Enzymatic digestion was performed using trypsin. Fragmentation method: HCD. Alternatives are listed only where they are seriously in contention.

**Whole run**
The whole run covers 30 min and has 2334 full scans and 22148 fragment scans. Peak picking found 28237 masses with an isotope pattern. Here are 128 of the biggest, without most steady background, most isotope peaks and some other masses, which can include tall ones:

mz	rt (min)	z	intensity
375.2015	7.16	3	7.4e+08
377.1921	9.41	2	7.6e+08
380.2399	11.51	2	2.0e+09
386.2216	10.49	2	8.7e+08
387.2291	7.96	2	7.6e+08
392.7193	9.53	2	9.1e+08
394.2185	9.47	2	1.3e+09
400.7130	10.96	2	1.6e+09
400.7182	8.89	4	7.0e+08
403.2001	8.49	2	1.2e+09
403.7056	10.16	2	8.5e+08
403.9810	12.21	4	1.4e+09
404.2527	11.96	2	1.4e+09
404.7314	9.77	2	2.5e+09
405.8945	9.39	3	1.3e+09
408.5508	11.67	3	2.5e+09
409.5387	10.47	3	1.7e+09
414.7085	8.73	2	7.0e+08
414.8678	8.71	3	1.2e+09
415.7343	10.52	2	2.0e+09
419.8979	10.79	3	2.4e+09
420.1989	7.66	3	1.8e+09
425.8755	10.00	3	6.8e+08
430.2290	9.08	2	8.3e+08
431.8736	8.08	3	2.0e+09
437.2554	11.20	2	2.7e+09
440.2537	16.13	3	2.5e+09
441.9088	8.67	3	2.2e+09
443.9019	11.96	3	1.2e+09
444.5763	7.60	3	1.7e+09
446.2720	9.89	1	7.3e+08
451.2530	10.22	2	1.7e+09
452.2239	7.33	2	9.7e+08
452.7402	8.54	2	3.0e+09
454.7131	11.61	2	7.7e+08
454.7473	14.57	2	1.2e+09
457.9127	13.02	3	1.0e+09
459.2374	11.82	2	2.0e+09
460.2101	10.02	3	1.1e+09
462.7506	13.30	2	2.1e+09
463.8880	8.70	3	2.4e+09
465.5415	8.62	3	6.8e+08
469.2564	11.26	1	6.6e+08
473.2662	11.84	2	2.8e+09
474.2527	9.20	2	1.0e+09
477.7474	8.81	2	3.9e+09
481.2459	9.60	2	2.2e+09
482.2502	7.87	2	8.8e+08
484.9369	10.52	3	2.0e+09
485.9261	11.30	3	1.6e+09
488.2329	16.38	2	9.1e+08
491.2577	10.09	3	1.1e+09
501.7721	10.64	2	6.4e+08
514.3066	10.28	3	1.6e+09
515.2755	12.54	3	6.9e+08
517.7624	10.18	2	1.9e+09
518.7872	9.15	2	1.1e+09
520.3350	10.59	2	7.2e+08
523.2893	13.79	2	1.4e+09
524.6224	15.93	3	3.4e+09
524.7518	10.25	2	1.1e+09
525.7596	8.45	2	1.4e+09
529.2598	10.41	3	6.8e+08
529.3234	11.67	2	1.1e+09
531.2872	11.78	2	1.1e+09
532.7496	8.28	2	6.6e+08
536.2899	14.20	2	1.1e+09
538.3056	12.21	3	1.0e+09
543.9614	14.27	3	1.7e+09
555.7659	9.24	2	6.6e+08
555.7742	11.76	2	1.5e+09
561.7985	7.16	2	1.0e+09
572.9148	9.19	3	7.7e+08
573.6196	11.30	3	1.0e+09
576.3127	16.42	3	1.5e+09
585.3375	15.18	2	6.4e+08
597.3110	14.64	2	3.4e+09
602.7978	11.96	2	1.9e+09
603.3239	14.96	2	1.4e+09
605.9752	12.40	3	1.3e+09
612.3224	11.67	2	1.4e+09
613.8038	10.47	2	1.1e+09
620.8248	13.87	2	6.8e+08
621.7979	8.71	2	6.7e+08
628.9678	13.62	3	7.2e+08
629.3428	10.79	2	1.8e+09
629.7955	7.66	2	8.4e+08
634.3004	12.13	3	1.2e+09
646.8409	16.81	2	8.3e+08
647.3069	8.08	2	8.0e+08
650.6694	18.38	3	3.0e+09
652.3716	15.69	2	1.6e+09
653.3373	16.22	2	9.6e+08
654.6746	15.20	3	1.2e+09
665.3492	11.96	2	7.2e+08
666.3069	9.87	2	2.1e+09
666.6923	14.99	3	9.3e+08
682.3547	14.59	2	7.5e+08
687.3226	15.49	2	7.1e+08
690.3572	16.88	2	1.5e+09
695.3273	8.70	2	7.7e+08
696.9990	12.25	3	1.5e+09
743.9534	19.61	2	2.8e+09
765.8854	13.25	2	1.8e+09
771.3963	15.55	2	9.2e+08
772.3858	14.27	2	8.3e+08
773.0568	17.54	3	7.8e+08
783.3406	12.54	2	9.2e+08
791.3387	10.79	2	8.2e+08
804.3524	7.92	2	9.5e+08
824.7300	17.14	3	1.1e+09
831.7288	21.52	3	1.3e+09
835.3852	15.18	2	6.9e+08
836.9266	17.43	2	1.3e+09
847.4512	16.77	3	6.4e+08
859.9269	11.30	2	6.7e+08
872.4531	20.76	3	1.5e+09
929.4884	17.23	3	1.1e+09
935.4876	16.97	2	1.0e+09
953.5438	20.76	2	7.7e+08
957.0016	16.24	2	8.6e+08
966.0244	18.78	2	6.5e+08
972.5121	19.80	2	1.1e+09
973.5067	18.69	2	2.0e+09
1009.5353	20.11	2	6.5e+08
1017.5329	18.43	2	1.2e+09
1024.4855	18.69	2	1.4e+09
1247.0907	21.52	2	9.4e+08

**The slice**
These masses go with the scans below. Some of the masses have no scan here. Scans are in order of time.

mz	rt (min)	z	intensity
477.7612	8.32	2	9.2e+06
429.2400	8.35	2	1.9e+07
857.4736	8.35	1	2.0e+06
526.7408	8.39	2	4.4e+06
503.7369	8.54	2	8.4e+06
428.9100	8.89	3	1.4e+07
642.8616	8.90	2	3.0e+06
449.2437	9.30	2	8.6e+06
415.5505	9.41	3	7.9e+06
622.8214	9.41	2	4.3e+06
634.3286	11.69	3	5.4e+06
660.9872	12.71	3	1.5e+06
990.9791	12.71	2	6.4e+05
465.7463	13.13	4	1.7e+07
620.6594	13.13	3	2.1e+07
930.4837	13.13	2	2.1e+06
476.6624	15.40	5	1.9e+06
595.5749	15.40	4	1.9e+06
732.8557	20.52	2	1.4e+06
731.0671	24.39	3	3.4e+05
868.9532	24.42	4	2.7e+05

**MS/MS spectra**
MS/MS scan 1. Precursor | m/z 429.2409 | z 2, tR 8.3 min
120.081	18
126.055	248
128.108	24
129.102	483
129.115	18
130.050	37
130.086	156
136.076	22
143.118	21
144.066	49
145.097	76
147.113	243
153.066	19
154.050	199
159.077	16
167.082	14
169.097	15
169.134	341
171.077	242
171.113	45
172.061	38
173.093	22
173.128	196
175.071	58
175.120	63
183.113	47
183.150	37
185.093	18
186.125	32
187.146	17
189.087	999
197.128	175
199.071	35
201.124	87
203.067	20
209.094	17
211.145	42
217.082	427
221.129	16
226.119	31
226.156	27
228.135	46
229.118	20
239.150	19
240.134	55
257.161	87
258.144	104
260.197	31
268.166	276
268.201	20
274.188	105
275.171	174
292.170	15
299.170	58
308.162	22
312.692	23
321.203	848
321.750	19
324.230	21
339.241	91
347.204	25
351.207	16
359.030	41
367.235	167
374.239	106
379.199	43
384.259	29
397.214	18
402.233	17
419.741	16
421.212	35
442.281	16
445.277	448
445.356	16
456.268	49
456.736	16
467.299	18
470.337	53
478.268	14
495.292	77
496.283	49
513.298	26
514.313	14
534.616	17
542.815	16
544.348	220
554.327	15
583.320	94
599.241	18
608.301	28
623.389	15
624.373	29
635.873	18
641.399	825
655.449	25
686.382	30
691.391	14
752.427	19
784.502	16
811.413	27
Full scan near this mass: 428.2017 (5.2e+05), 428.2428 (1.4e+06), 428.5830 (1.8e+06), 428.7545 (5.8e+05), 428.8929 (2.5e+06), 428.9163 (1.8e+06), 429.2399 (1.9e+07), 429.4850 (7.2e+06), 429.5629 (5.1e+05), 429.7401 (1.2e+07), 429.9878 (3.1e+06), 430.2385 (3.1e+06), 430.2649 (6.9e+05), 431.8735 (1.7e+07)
Explained peaks:
147.11  y1 +K
275.17  y2 +Q
374.24  y3 +V
445.28  y4 +A
544.35  y5 +V
641.40  y6 +P
321.20  y6^2
217.08  b2 +SE
129.10  y1-18
130.09  y1-17
257.16  y2-18
258.14  y2-17
624.37  y6-17
312.69  y6-17^2
752.43  y7-18
199.07  b2-18
189.09  a2
143.12  internal-VA-28
169.13  internal-PV-28
171.11  internal-VA
197.13  internal-PV
228.14  internal-VQ
268.17  internal-PVA
299.17  internal-AVQ
367.24  internal-PVAV
495.29  internal-PVAVQ
Suggested sequence: SEPVAVQK
Assignment confidence: 0.99

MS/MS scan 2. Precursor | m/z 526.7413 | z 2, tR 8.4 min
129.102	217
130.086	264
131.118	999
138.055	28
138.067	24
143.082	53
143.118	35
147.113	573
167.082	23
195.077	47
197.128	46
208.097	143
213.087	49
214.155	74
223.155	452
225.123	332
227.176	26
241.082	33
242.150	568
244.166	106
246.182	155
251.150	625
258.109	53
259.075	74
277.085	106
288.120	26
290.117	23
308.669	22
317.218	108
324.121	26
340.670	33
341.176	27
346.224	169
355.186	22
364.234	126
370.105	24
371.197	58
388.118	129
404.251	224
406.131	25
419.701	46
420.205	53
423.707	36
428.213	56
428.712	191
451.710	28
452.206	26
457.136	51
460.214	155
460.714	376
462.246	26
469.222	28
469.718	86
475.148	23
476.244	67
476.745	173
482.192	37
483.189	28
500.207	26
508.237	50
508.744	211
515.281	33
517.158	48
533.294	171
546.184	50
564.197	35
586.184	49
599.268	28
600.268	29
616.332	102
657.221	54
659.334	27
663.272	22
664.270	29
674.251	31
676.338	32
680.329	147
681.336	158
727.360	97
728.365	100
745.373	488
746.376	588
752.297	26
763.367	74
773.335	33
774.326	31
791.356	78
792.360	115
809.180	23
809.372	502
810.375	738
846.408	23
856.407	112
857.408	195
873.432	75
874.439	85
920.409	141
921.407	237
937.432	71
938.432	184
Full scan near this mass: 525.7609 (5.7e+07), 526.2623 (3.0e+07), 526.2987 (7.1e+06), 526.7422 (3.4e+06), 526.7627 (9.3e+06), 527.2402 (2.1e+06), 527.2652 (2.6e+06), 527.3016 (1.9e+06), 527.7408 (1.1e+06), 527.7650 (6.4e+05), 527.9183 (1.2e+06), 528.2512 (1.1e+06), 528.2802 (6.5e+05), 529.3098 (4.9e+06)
Explained peaks:
147.11  y1 +K
244.17  y2 +P
676.34  y6
763.37  y7 +S
143.08  b2 +AA
290.12  b3 +M[+15.9949]
129.10  y1-18
130.09  y1-17
846.41  y8-64
Suggested sequence: AAM[+15.9949]SDAM[+15.9949]VPK
Assignment confidence: 0.60
Also possible: anything else [0.40]

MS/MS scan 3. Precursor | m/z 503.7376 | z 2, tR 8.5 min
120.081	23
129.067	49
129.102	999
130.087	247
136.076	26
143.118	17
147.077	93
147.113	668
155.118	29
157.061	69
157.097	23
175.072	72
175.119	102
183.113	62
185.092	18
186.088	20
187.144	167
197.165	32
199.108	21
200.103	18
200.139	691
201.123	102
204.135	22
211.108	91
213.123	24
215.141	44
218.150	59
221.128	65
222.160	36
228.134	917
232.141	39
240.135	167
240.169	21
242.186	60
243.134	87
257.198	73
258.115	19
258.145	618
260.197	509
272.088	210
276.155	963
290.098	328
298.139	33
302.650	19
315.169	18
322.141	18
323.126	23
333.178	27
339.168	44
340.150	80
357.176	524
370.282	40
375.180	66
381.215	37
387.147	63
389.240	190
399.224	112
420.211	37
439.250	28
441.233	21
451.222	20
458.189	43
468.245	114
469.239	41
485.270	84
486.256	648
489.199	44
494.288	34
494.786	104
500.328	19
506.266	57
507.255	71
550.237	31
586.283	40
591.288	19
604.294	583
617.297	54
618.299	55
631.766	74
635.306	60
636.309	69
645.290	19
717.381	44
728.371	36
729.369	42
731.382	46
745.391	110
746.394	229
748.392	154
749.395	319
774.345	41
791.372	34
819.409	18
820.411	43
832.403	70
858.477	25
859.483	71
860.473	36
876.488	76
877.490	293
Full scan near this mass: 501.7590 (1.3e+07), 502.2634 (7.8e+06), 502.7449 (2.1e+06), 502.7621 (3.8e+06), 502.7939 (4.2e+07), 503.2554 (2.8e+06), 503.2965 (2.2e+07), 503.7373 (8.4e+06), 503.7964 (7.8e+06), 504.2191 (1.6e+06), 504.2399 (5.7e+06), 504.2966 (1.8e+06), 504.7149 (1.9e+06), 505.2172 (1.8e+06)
Explained peaks:
147.11  y1 +K
218.15  y2 +A
333.18  y3 +D
420.21  y4 +S
604.29  y6 +PS
302.65  y6^2
717.38  y7 +I
832.40  y8 +D
175.07  b2 +SS
290.10  b3 +D
129.10  y1-18
130.09  y1-17
200.14  y2-18
201.12  y2-17
315.17  y3-18
586.28  y6-18
451.22  y9-18^2
157.06  b2-18
272.09  b3-18
147.08  a2
458.19  internal-PSSDA
Suggested sequence: SSDIPSSDAK
Assignment confidence: 0.99
Apparently also in the isolation window: KKLEMDLK [z=2] - b2 257.20, y2 260.20, b3 370.28, y4 506.27, y5 635.31, b6 745.39, y6 748.39, b7 858.48, y7 876.49

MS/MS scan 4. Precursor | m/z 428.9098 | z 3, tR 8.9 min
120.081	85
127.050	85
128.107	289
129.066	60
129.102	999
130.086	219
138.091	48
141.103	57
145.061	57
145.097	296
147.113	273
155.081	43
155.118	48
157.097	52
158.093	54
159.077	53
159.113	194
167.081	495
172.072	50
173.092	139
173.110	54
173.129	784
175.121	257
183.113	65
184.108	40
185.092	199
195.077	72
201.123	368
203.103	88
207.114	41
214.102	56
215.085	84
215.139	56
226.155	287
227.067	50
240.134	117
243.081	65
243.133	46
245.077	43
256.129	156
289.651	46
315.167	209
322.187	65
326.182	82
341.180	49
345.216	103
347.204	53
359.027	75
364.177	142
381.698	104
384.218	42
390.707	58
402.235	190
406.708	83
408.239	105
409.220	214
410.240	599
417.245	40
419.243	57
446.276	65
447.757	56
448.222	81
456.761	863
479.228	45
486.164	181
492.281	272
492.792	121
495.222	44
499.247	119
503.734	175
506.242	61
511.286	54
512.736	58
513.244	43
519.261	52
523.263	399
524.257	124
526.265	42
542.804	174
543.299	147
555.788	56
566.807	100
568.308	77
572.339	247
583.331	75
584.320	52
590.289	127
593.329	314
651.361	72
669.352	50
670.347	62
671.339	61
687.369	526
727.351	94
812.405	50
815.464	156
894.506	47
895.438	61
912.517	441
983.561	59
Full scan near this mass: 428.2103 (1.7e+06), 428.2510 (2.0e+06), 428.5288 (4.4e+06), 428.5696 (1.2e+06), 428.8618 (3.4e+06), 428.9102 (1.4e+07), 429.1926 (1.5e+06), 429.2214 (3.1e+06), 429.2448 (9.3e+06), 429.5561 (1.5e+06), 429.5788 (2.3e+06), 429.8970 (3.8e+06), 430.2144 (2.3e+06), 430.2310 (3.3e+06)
Explained peaks:
147.11  y1 +K
345.22  y3 +PT
173.11  y3^2
402.24  y4 +G
572.34  y6 +GL
687.37  y7 +N[+0.9840]
815.46  y8 +K
408.24  y8^2
912.52  y9 +P
456.76  y9^2
983.56  y10 +A
492.28  y10^2
542.80  y11^2 +T
593.33  y12^2 +T
201.12  b2 +VT
129.10  y1-18
130.09  y1-17
669.35  y7-18
670.35  y7-17
894.51  y9-18
447.76  y9-18^2
584.32  y12-18^2
183.11  b2-18
173.13  a2
256.13  internal-GPT
341.18  internal-PKN[+0.9840]
511.29  internal-PKN[+0.9840]GL
568.31  internal-PKN[+0.9840]GLG
Suggested sequence: VTTAPKN[+0.9840]GLGPTK
Assignment confidence: 0.99

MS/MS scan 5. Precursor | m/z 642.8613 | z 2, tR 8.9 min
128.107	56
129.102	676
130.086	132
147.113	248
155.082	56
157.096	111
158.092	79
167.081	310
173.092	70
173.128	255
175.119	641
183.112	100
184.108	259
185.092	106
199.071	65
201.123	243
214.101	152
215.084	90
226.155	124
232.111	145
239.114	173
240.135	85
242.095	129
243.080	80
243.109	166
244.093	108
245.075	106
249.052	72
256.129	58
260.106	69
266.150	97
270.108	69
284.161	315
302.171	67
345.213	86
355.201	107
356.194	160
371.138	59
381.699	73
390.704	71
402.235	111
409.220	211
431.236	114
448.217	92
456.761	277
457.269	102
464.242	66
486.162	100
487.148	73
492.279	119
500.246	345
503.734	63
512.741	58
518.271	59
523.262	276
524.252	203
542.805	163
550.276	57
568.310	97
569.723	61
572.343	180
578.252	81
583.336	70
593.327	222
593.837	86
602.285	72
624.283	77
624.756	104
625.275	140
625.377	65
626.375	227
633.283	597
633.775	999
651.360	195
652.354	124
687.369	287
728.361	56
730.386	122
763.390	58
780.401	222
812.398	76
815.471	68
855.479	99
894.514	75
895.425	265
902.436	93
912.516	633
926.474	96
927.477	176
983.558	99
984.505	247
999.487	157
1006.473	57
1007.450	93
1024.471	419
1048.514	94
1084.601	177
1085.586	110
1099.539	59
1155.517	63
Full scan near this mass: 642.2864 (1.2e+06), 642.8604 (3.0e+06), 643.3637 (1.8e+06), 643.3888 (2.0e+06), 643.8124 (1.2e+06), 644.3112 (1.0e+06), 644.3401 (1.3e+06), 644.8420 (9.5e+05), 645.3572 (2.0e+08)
Same neutral mass as scan 4, in a different charge state and at about the same time. Recurring here: that scan's y6, y7, y9, y9^2, y10, y10^2, y11^2 and y12^2.
Explained peaks:
147.11  y1 +K
345.21  y3 +PT
402.24  y4 +G
572.34  y6 +GL
687.37  y7 +N[+0.9840]
912.52  y9 +PK
456.76  y9^2
983.56  y10 +A
492.28  y10^2
1084.60  y11 +T
542.81  y11^2
593.33  y12^2 +T
201.12  b2 +VT
302.17  b3 +T
129.10  y1-18
130.09  y1-17
183.11  b2-18
284.16  b3-18
355.20  b4-18
173.13  a2
256.13  internal-GPT
568.31  internal-PKN[+0.9840]GLG
Suggested sequence: VTTAPKN[+0.9840]GLGPTK
Assignment confidence: 0.99

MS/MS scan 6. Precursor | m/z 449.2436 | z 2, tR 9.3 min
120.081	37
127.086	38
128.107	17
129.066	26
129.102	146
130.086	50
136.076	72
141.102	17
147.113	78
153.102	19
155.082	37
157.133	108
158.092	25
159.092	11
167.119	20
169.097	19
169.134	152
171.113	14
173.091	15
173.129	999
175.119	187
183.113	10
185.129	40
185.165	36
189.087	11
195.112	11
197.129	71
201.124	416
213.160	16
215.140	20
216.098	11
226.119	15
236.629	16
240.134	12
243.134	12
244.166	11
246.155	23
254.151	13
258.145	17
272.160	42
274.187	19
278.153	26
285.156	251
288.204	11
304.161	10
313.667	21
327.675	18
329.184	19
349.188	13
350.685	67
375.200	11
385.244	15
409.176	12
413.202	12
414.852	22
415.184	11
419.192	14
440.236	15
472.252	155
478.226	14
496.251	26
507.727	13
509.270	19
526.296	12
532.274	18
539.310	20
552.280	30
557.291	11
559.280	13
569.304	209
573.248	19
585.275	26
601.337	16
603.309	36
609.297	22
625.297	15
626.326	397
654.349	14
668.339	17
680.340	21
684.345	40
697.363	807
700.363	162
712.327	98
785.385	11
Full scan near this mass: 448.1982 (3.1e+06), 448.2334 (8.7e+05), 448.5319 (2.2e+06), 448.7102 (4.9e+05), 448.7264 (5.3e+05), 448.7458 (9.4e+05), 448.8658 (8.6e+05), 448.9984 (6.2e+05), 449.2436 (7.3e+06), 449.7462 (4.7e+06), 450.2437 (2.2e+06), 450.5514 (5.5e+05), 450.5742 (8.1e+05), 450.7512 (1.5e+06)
Explained peaks:
175.12  y1 +R
304.16  y2 +E
375.20  y3 +A
472.25  y4 +P
236.63  y4^2
569.30  y5 +P
285.16  y5^2
626.33  y6 +G
313.67  y6^2
697.36  y7 +A
349.19  y7^2
201.12  b2 +SL
272.16  b3 +A
329.18  b4 +G
158.09  y1-17
552.28  y5-17
609.30  y6-17
680.34  y7-17
183.11  b2-18
254.15  b3-18
173.13  a2
244.17  a3
440.24  precursor-18^2
127.09  internal-GP-28
129.07  internal-AG
141.10  internal-PA-28
155.08  internal-GP
157.13  internal-LA-28
167.12  internal-PP-28
169.10  internal-PA
185.13  internal-LA
195.11  internal-PP
226.12  internal-AGP
Suggested sequence: SLAGPPAER
Assignment confidence: 0.99

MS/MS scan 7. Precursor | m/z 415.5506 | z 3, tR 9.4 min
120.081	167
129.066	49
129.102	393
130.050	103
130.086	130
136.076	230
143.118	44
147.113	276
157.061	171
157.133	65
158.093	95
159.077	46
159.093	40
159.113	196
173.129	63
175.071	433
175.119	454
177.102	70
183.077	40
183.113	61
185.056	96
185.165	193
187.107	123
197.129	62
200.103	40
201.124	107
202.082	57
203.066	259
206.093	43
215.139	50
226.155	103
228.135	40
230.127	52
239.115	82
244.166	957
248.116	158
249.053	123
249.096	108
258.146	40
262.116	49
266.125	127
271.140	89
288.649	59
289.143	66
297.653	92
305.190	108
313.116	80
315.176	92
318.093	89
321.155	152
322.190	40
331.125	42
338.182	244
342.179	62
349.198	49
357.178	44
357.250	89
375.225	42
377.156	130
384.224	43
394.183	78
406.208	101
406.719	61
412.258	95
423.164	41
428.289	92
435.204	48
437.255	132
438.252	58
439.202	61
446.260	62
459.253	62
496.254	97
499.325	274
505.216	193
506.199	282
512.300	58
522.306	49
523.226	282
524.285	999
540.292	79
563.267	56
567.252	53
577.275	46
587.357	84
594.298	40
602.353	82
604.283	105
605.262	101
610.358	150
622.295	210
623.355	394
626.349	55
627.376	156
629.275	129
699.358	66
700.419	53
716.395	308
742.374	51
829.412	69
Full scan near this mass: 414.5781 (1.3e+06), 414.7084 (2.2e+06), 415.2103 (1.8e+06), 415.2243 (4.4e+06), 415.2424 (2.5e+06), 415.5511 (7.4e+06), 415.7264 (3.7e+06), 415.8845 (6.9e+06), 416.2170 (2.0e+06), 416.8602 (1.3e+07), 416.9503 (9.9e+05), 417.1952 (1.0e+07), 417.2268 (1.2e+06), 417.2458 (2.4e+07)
Explained peaks:
175.12  y1 +R
338.18  y2 +Y
437.26  y3 +V
524.29  y4 +S
623.36  y5 +V
266.13  b2 +QH
394.18  b3 +Q
523.23  b4 +E
262.12  b4^2
622.30  b5 +V
158.09  y1-17
321.16  y2-17
248.12  b2-18
249.10  b2-17
377.16  b3-17
505.22  b4-18
506.20  b4-17
604.28  b5-18
605.26  b5-17
594.30  a5
357.18  internal-QEV
136.08  Imm-Y
Suggested sequence: QHQEVVSVYR
Assignment confidence: 0.99

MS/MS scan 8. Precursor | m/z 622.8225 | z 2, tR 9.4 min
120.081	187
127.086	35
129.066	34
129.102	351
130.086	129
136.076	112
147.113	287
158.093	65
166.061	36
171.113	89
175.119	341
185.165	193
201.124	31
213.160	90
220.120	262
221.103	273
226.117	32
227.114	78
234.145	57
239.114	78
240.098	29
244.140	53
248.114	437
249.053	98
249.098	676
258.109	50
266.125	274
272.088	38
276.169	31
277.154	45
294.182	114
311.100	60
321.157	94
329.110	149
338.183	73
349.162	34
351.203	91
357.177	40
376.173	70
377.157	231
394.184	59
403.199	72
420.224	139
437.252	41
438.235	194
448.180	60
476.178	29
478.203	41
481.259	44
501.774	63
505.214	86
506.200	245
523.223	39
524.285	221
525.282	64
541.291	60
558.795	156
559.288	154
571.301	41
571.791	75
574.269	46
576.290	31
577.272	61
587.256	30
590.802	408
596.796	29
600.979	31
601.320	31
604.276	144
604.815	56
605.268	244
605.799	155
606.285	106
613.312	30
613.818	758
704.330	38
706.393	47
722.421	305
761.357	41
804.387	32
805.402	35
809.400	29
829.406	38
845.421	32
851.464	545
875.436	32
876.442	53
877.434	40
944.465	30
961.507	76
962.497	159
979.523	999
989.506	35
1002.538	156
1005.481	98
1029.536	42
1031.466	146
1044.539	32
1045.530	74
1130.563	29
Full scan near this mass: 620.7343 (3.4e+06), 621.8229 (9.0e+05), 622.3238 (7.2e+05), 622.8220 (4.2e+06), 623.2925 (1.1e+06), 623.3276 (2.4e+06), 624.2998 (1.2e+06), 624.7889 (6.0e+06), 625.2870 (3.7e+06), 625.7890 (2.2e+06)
Same neutral mass as scan 7, at another charge and at about the same time. Shared peaks include scan 7's b2, b3, b4, y1, y2, y3 and y4.
Explained peaks:
175.12  y1 +R
338.18  y2 +Y
437.25  y3 +V
524.29  y4 +S
722.42  y6 +VV
851.46  y7 +E
979.52  y8 +Q
558.80  y9^2 +H
266.13  b2 +QH
394.18  b3 +Q
523.22  b4 +E
158.09  y1-17
321.16  y2-17
420.22  y3-17
961.51  y8-18
962.50  y8-17
481.26  y8-18^2
248.11  b2-18
249.10  b2-17
376.17  b3-18
377.16  b3-17
505.21  b4-18
506.20  b4-17
605.27  b5-17
613.82  precursor-18^2
240.10  internal-QE-18
258.11  internal-QE
357.18  internal-QEV
136.08  Imm-Y
Suggested sequence: QHQEVVSVYR
Assignment confidence: 0.99

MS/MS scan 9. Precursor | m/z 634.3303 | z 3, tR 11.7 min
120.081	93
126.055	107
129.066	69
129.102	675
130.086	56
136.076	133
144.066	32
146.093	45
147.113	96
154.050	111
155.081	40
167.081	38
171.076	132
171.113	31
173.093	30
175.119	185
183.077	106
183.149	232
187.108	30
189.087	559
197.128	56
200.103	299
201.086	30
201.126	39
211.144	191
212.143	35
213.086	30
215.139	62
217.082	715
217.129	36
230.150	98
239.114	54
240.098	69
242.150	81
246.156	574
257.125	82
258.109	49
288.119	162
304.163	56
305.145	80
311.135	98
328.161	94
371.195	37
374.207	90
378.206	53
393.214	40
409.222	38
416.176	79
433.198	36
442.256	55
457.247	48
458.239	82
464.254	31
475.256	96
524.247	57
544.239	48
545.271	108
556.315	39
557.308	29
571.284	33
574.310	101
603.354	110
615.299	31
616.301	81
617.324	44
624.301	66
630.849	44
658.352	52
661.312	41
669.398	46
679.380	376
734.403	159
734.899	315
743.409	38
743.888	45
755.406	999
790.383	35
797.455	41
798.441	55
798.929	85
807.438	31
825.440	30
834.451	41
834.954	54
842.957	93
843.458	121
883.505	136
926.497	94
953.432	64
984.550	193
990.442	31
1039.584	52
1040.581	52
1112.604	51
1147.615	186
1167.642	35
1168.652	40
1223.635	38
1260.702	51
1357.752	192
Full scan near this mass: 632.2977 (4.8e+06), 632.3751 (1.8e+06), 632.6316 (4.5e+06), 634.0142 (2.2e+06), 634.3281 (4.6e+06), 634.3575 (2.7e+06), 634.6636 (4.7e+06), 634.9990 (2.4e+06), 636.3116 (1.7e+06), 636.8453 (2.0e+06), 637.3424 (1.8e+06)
Explained peaks:
175.12  y1 +R
246.16  y2 +A
458.24  y4 +PD
545.27  y5 +S
658.35  y6 +L
755.41  y7 +P
378.21  y7^2
883.51  y8 +K
442.26  y8^2
984.55  y9 +T
1147.62  y10 +Y
574.31  y10^2
1260.70  y11 +I
630.85  y11^2
1357.75  y12 +P
679.38  y12^2
743.41  y13^2 +Q
807.44  y14^2 +Q
842.96  y15^2 +A
217.08  b2 +SE
288.12  b3 +A
416.18  b4 +Q
544.24  b5 +Q
734.40  y13-18^2
734.90  y13-17^2
798.44  y14-18^2
798.93  y14-17^2
834.45  y15-17^2
189.09  a2
173.09  internal-EA-28
183.08  internal-EA-18
183.15  internal-PI-28
200.10  internal-AQ
201.09  internal-EA
201.13  internal-LS
211.14  internal-PI
213.09  internal-PD
230.15  internal-TK
257.13  internal-QQ
328.16  internal-AQQ
374.21  internal-PIY
393.21  internal-YTK
475.26  internal-PIYT
603.35  internal-PIYTK
136.08  Imm-Y
834.95  y15-17^2+i
843.46  y15^2+i
Suggested sequence: SEAQQPIYTKPLSPDAR
Assignment confidence: 0.99

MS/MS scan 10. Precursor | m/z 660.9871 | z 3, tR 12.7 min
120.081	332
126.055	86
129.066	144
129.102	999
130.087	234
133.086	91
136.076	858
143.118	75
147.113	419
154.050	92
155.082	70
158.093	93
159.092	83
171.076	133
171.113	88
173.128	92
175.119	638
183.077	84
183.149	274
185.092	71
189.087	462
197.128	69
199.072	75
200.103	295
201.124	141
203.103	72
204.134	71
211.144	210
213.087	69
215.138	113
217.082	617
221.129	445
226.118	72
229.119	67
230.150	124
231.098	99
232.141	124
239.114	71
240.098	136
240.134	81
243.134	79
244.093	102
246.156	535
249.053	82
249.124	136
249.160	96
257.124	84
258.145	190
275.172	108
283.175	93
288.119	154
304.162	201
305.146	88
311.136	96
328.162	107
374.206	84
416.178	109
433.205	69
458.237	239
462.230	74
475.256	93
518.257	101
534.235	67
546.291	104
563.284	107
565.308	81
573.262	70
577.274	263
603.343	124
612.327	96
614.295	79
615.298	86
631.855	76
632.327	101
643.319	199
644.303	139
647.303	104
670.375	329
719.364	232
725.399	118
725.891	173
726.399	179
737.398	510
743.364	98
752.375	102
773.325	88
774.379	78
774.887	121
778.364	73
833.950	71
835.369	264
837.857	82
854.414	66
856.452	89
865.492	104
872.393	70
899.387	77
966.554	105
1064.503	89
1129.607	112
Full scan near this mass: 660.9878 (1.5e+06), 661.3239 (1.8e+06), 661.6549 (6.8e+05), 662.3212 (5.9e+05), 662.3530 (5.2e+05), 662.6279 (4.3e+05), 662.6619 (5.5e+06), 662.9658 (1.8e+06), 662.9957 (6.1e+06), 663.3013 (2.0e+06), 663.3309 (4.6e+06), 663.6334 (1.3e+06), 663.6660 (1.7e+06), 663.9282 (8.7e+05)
Against scan 9, the neutral mass is about 79.97 Da heavier. The peaks in common include scan 9's b2, b3, b4, y1, y2 and y4. Moved by the same mass, divided by the ion's charge: that scan's y7 to 835.37, y9 to 1064.50, y10^2 to 614.30, y12^2 to 719.36.
Explained peaks:
175.12  y1 +R
246.16  y2 +A
458.24  y4 +PD
835.37  y7 +PLS[+79.9663]
1064.50  y9 +TK
614.30  y10^2 +Y
719.36  y12^2 +PI
217.08  b2 +SE
288.12  b3 +A
416.18  b4 +Q
158.09  y1-17
737.40  y7-98
865.49  y8-98
1129.61  y10-98
565.31  y10-98^2
670.38  y12-98^2
774.38  y13-18^2
774.89  y13-17^2
833.95  y15-98^2
199.07  b2-18
189.09  a2
328.16  internal-AQQ
374.21  internal-PIY
475.26  internal-PIYT
136.08  Imm-Y
Suggested sequence: SEAQQPIYTKPLS[+79.9663]PDAR
Assignment confidence: 0.95

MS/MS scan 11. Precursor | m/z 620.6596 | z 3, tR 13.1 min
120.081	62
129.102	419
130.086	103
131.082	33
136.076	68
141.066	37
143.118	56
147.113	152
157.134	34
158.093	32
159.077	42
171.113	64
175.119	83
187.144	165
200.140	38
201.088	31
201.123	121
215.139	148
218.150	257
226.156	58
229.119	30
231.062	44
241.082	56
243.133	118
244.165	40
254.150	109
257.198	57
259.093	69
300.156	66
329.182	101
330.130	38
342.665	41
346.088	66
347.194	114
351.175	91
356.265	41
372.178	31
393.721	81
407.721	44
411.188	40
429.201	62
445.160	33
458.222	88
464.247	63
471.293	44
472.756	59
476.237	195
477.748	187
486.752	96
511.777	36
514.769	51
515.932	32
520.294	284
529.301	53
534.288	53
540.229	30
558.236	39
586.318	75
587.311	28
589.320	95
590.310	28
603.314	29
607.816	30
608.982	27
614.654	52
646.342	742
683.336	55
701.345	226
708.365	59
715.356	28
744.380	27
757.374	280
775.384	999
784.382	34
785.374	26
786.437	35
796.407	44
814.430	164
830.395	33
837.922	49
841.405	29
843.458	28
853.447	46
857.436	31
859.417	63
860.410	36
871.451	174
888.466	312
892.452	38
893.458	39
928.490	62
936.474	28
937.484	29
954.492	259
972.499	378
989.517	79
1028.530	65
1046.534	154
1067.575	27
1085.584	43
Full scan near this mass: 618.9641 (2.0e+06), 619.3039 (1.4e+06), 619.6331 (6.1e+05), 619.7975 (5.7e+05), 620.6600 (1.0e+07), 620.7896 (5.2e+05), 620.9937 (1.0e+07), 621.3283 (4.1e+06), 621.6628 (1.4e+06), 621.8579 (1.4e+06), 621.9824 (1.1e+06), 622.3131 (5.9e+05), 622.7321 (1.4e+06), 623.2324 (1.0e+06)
Explained peaks:
147.11  y1 +K
218.15  y2 +A
347.19  y3 +E
476.24  y4 +E
589.32  y5 +L
646.34  y6 +G
775.38  y7 +E
888.47  y8 +I
989.52  y9 +T
1046.53  y10 +G
257.20  b2 +KK
129.10  b2^2
356.27  b3 +V
471.29  b4 +D
586.32  b5 +D
701.35  b6 +D
351.18  b6^2
814.43  b7 +L
407.72  b7^2
871.45  b8 +G
972.50  b9 +T
486.75  b9^2
1085.58  b10 +I
607.82  b11^2 +E
857.44  b16^2
130.09  y1-17
200.14  y2-18
201.12  y2-17
329.18  y3-18
458.22  y4-18
757.37  y7-18
1028.53  y10-18
514.77  y10-18^2
683.34  b6-18
342.67  b6-17^2
853.45  b8-18
954.49  b9-18
477.75  b9-18^2
1067.58  b10-18
534.29  b10-18^2
786.44  a7
843.46  a8
614.65  precursor-18^3
131.08  internal-GT-28
141.07  internal-GT-18
143.12  internal-LG-28
159.08  internal-GT
171.11  internal-LG
187.14  internal-TI-28
201.09  internal-EA
215.14  internal-TI
229.12  internal-DL
231.06  internal-DD
241.08  internal-EE-18
243.13  internal-IE
259.09  internal-EE
300.16  internal-IEG
330.13  internal-VDD
346.09  internal-DDD
372.18  internal-LEE
429.20  internal-EGLE
445.16  internal-VDDD
Suggested sequence: KKVDDDLGTIEGLEEAK
Assignment confidence: 0.99

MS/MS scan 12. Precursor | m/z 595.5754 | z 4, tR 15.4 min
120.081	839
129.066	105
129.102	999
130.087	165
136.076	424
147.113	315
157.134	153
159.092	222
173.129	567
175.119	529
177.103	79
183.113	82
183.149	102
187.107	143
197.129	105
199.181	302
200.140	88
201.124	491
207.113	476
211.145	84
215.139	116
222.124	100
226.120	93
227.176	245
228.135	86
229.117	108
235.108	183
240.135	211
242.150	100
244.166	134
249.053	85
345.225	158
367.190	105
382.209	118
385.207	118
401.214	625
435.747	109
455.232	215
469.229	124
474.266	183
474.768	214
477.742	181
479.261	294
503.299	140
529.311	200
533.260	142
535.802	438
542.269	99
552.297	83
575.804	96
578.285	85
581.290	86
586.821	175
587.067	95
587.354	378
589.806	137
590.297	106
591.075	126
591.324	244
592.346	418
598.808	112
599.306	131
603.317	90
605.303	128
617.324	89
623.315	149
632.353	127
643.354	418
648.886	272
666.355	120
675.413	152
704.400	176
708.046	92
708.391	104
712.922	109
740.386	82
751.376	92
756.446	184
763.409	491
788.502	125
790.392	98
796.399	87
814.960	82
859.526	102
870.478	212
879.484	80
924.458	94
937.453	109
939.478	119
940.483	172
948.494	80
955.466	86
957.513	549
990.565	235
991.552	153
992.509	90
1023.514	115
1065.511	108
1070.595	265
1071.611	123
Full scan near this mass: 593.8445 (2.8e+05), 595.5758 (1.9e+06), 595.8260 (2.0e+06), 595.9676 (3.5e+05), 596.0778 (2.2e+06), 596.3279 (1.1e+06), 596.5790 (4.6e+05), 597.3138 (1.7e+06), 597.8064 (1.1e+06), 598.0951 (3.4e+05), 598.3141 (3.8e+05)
Explained peaks:
175.12  y1 +R
401.21  y3 +PE
529.31  y4 +K
643.35  y5 +N
756.45  y6 +L
870.48  y7 +N
435.75  y7^2
957.51  y8 +S
479.26  y8^2
1070.60  y9 +L
535.80  y9^2
592.35  y10^2 +L
648.89  y11^2 +L
712.92  y12^2 +Q
814.96  y14^2 +GF
708.05  y18^3
623.32  b5
751.38  b6 +Q
955.47  b8 +GF
542.27  b9^2 +Q
598.81  b10^2 +L
940.48  y8-17
704.40  y12-17^2
240.14  b2-18
469.23  b4-17
605.30  b5-18
367.19  b6-18^2
790.39  b7-18
937.45  b8-18
1065.51  b9-18
533.26  b9-18^2
589.81  b10-18^2
590.30  b10-17^2
591.08  precursor-18^4
591.32  precursor-17^4
173.13  internal-LS-28
183.11  internal-LS-18
199.18  internal-LL-28
200.14  internal-NL-28
201.12  internal-LS
227.18  internal-LL
228.14  internal-NL
229.12  internal-DL
242.15  internal-QL
120.08  Imm-F
599.31  b10^2+i
Suggested sequence: EKDLHQGFQLLLSNLNKPER
Assignment confidence: 0.99

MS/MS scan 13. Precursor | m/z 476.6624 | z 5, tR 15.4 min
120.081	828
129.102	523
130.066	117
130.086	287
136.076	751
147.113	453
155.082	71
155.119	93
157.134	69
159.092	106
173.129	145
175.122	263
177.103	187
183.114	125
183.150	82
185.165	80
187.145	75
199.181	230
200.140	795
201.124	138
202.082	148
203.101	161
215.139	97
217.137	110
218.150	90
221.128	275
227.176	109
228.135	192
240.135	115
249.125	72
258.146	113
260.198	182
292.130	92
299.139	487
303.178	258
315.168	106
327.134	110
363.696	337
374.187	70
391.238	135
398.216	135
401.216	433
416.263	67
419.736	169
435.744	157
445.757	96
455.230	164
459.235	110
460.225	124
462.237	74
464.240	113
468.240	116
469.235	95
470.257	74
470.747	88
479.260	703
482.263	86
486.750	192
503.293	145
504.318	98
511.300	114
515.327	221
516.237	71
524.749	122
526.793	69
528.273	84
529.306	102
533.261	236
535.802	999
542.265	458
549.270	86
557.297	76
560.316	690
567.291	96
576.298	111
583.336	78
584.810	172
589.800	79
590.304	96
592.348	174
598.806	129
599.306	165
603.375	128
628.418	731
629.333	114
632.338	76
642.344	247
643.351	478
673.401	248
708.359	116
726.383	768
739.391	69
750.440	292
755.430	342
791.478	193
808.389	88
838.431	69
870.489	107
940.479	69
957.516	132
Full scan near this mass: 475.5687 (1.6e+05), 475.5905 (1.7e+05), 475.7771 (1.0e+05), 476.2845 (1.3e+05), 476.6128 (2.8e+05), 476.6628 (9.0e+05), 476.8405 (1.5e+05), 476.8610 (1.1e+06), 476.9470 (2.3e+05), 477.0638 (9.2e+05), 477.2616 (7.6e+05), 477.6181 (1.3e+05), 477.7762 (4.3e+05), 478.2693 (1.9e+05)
The same neutral mass as scan 12, in a different charge state and at about the same time. Shared peaks include that scan's y4, y5, y7, y7^2, y8, y8^2, y9^2 and y10^2.
Explained peaks:
175.12  y1 +R
401.22  y3 +PE
529.31  y4 +K
643.35  y5 +N
870.49  y7 +NL
435.74  y7^2
957.52  y8 +S
479.26  y8^2
535.80  y9^2 +L
592.35  y10^2 +L
258.15  b2 +EK
808.39  b7
542.27  b9^2 +FQ
598.81  b10^2 +L
511.30  y4-18
940.48  y8-17
470.26  y8-18^2
470.75  y8-17^2
526.79  y9-18^2
583.34  y10-18^2
240.14  b2-18
468.24  b4-18
469.24  b4-17
533.26  b9-18^2
589.80  b10-18^2
590.30  b10-17^2
315.17  internal-LSN
120.08  Imm-F
599.31  b10^2+i
Suggested sequence: EKDLHQGFQLLLSNLNKPER
Assignment confidence: 0.99

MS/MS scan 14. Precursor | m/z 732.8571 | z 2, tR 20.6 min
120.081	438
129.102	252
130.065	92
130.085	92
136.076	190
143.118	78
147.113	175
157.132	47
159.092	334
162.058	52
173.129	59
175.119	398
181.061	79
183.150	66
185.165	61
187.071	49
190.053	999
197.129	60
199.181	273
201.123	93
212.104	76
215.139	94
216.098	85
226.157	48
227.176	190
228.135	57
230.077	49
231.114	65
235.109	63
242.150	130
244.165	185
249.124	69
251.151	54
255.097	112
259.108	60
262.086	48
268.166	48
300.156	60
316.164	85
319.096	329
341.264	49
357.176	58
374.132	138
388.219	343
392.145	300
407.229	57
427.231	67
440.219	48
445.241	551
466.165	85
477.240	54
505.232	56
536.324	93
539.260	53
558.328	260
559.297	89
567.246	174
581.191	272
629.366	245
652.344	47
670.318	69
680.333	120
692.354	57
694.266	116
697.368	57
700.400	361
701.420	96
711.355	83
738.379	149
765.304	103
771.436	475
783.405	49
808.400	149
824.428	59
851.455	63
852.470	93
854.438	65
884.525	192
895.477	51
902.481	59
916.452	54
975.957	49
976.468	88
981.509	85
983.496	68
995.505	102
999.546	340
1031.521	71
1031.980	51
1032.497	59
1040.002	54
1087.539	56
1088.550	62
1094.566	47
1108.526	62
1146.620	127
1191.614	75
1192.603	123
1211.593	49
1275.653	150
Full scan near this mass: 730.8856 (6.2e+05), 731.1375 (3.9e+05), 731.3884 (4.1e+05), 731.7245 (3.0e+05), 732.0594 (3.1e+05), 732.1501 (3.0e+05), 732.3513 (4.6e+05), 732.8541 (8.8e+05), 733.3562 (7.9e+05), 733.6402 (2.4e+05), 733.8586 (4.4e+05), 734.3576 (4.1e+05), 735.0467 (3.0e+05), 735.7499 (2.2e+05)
Explained peaks:
147.11  y1 +K
388.22  y4 +PGS
445.24  y5 +G
558.33  y6 +L
629.37  y7 +A
700.40  y8 +A
771.44  y9 +A
884.53  y10 +L
999.55  y11 +D
1146.62  y12 +F
1275.65  y13 +E
190.05  b1 +[+42.0106]-M[+15.9949]
319.10  b2 +E
466.17  b3 +F
581.19  b4 +D
129.10  y1-18
130.09  y1-17
427.23  y5-18
255.10  b2-64
162.06  a1
212.10  internal-GPG
242.15  internal-ALG
268.17  internal-LGP
300.16  internal-DLA
374.13  internal-EFD-18
392.15  internal-EFD
505.23  internal-EFDL
120.08  Imm-F
Suggested sequence: [+42.0106]-M[+15.9949]EFDLAAALGPGSK
Assignment confidence: 0.99

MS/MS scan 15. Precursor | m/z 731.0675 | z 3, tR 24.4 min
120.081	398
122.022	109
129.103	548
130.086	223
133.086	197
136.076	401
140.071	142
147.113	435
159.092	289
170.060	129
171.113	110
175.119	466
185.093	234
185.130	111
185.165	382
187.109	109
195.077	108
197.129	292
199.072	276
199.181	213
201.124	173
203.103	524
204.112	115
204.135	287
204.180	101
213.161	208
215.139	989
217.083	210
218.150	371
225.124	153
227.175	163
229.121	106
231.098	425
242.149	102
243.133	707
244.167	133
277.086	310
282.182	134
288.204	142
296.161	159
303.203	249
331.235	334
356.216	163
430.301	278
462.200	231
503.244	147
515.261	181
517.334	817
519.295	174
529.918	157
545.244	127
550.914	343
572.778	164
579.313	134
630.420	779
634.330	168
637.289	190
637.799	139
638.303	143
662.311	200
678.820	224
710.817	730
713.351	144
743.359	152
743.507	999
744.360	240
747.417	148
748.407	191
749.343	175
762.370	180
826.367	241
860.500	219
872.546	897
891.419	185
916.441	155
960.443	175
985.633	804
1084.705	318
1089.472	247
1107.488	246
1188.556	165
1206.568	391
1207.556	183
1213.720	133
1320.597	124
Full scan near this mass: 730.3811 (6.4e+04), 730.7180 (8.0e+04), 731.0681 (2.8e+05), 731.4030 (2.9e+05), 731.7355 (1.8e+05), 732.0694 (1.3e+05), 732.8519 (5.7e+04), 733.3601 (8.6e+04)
Explained peaks:
147.11  y1 +K
218.15  y2 +A
331.24  y3 +L
430.30  y4 +V
517.33  y5 +S
630.42  y6 +L
743.51  y7 +I
872.55  y8 +E
985.63  y9 +L
1084.71  y10 +V
243.13  b2 +EI
762.37  b7
891.42  b8 +E
1107.49  b10 +SE
1206.57  b11 +V
129.10  y1-18
130.09  y1-17
201.12  y2-17
225.12  b2-18
296.16  b3-18
744.36  b7-18
960.44  b9-18
1089.47  b10-18
1188.56  b11-18
215.14  a2
185.13  internal-IA
185.17  internal-VL-28
187.11  internal-SV
199.07  internal-ES-18
199.18  internal-IL-28
213.16  internal-VL
217.08  internal-ES
227.18  internal-IL
229.12  internal-EV
277.09  internal-M[+15.9949]E
356.22  internal-LEI
Suggested sequence: EIASTLM[+15.9949]ESEVLEILSVLAK
Assignment confidence: 0.99

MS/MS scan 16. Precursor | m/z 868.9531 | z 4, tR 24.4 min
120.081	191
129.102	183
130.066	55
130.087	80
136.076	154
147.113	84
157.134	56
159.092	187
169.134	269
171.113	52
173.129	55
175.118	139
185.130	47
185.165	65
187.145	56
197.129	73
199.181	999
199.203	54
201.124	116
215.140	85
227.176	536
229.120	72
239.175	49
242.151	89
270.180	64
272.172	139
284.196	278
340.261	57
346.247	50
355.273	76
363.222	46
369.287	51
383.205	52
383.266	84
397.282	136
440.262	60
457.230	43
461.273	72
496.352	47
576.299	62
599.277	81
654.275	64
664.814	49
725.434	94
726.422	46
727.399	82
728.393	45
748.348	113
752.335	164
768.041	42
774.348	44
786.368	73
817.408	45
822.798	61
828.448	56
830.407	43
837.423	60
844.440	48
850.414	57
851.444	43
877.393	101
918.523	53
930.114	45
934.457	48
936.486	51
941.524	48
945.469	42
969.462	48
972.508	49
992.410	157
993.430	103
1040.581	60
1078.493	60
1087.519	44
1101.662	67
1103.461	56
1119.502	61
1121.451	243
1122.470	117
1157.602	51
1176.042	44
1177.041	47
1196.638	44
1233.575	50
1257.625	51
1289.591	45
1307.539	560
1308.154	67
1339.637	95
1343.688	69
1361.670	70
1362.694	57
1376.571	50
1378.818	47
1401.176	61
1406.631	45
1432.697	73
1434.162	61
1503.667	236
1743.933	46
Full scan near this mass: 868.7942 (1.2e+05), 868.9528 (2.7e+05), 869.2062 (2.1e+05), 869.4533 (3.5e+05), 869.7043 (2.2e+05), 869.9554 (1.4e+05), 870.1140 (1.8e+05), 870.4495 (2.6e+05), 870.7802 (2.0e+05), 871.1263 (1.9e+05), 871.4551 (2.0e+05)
Explained peaks:
147.11  y1 +K
346.25  y3 +AK
461.27  y4 +D
576.30  y5 +D
748.35  y7 +GD
877.39  y8 +E
992.41  y9 +D
1121.45  y10 +E
1307.54  y11 +W
654.28  y11^2
1503.67  y13 +PV
752.34  y13^2
1119.50  y19^2
1176.04  y20^2 +L
1339.64  y23^2 +TLI
1432.70  y24^2 +W
227.18  b2 +LI
340.26  b3 +L
397.28  b4 +G
129.10  y1-18
130.09  y1-17
1103.46  y10-18
199.18  a2
369.29  a4
169.13  internal-PV-28
171.11  internal-LG
173.13  internal-SI-28
187.15  internal-TL-28
197.13  internal-PV
201.12  internal-SI
215.14  internal-TL
270.18  internal-GLV
284.20  internal-ILG
383.27  internal-LGLV
136.08  Imm-Y
159.09  Imm-W
Suggested sequence: LILGLVWTLILHYSISM[+15.9949]PVWEDEGDDDAKK
Assignment confidence: 0.98

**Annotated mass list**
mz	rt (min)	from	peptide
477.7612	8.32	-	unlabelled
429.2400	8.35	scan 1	SEPVAVQK
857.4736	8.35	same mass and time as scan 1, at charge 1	SEPVAVQK
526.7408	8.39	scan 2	AAM[+15.9949]SDAM[+15.9949]VPK (uncertain)
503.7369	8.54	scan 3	SSDIPSSDAK
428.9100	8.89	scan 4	VTTAPKN[+0.9840]GLGPTK
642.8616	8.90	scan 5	VTTAPKN[+0.9840]GLGPTK
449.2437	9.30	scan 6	SLAGPPAER
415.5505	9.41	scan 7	QHQEVVSVYR
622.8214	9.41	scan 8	QHQEVVSVYR
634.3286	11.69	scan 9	SEAQQPIYTKPLSPDAR
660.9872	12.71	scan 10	SEAQQPIYTKPLS[+79.9663]PDAR
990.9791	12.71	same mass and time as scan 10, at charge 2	SEAQQPIYTKPLS[+79.9663]PDAR
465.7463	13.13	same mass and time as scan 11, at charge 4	KKVDDDLGTIEGLEEAK
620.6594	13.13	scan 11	KKVDDDLGTIEGLEEAK
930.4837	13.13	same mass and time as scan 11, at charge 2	KKVDDDLGTIEGLEEAK
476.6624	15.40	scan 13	EKDLHQGFQLLLSNLNKPER
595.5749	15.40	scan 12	EKDLHQGFQLLLSNLNKPER
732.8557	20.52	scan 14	[+42.0106]-M[+15.9949]EFDLAAALGPGSK
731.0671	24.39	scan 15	EIASTLM[+15.9949]ESEVLEILSVLAK
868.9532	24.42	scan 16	LILGLVWTLILHYSISM[+15.9949]PVWEDEGDDDAKK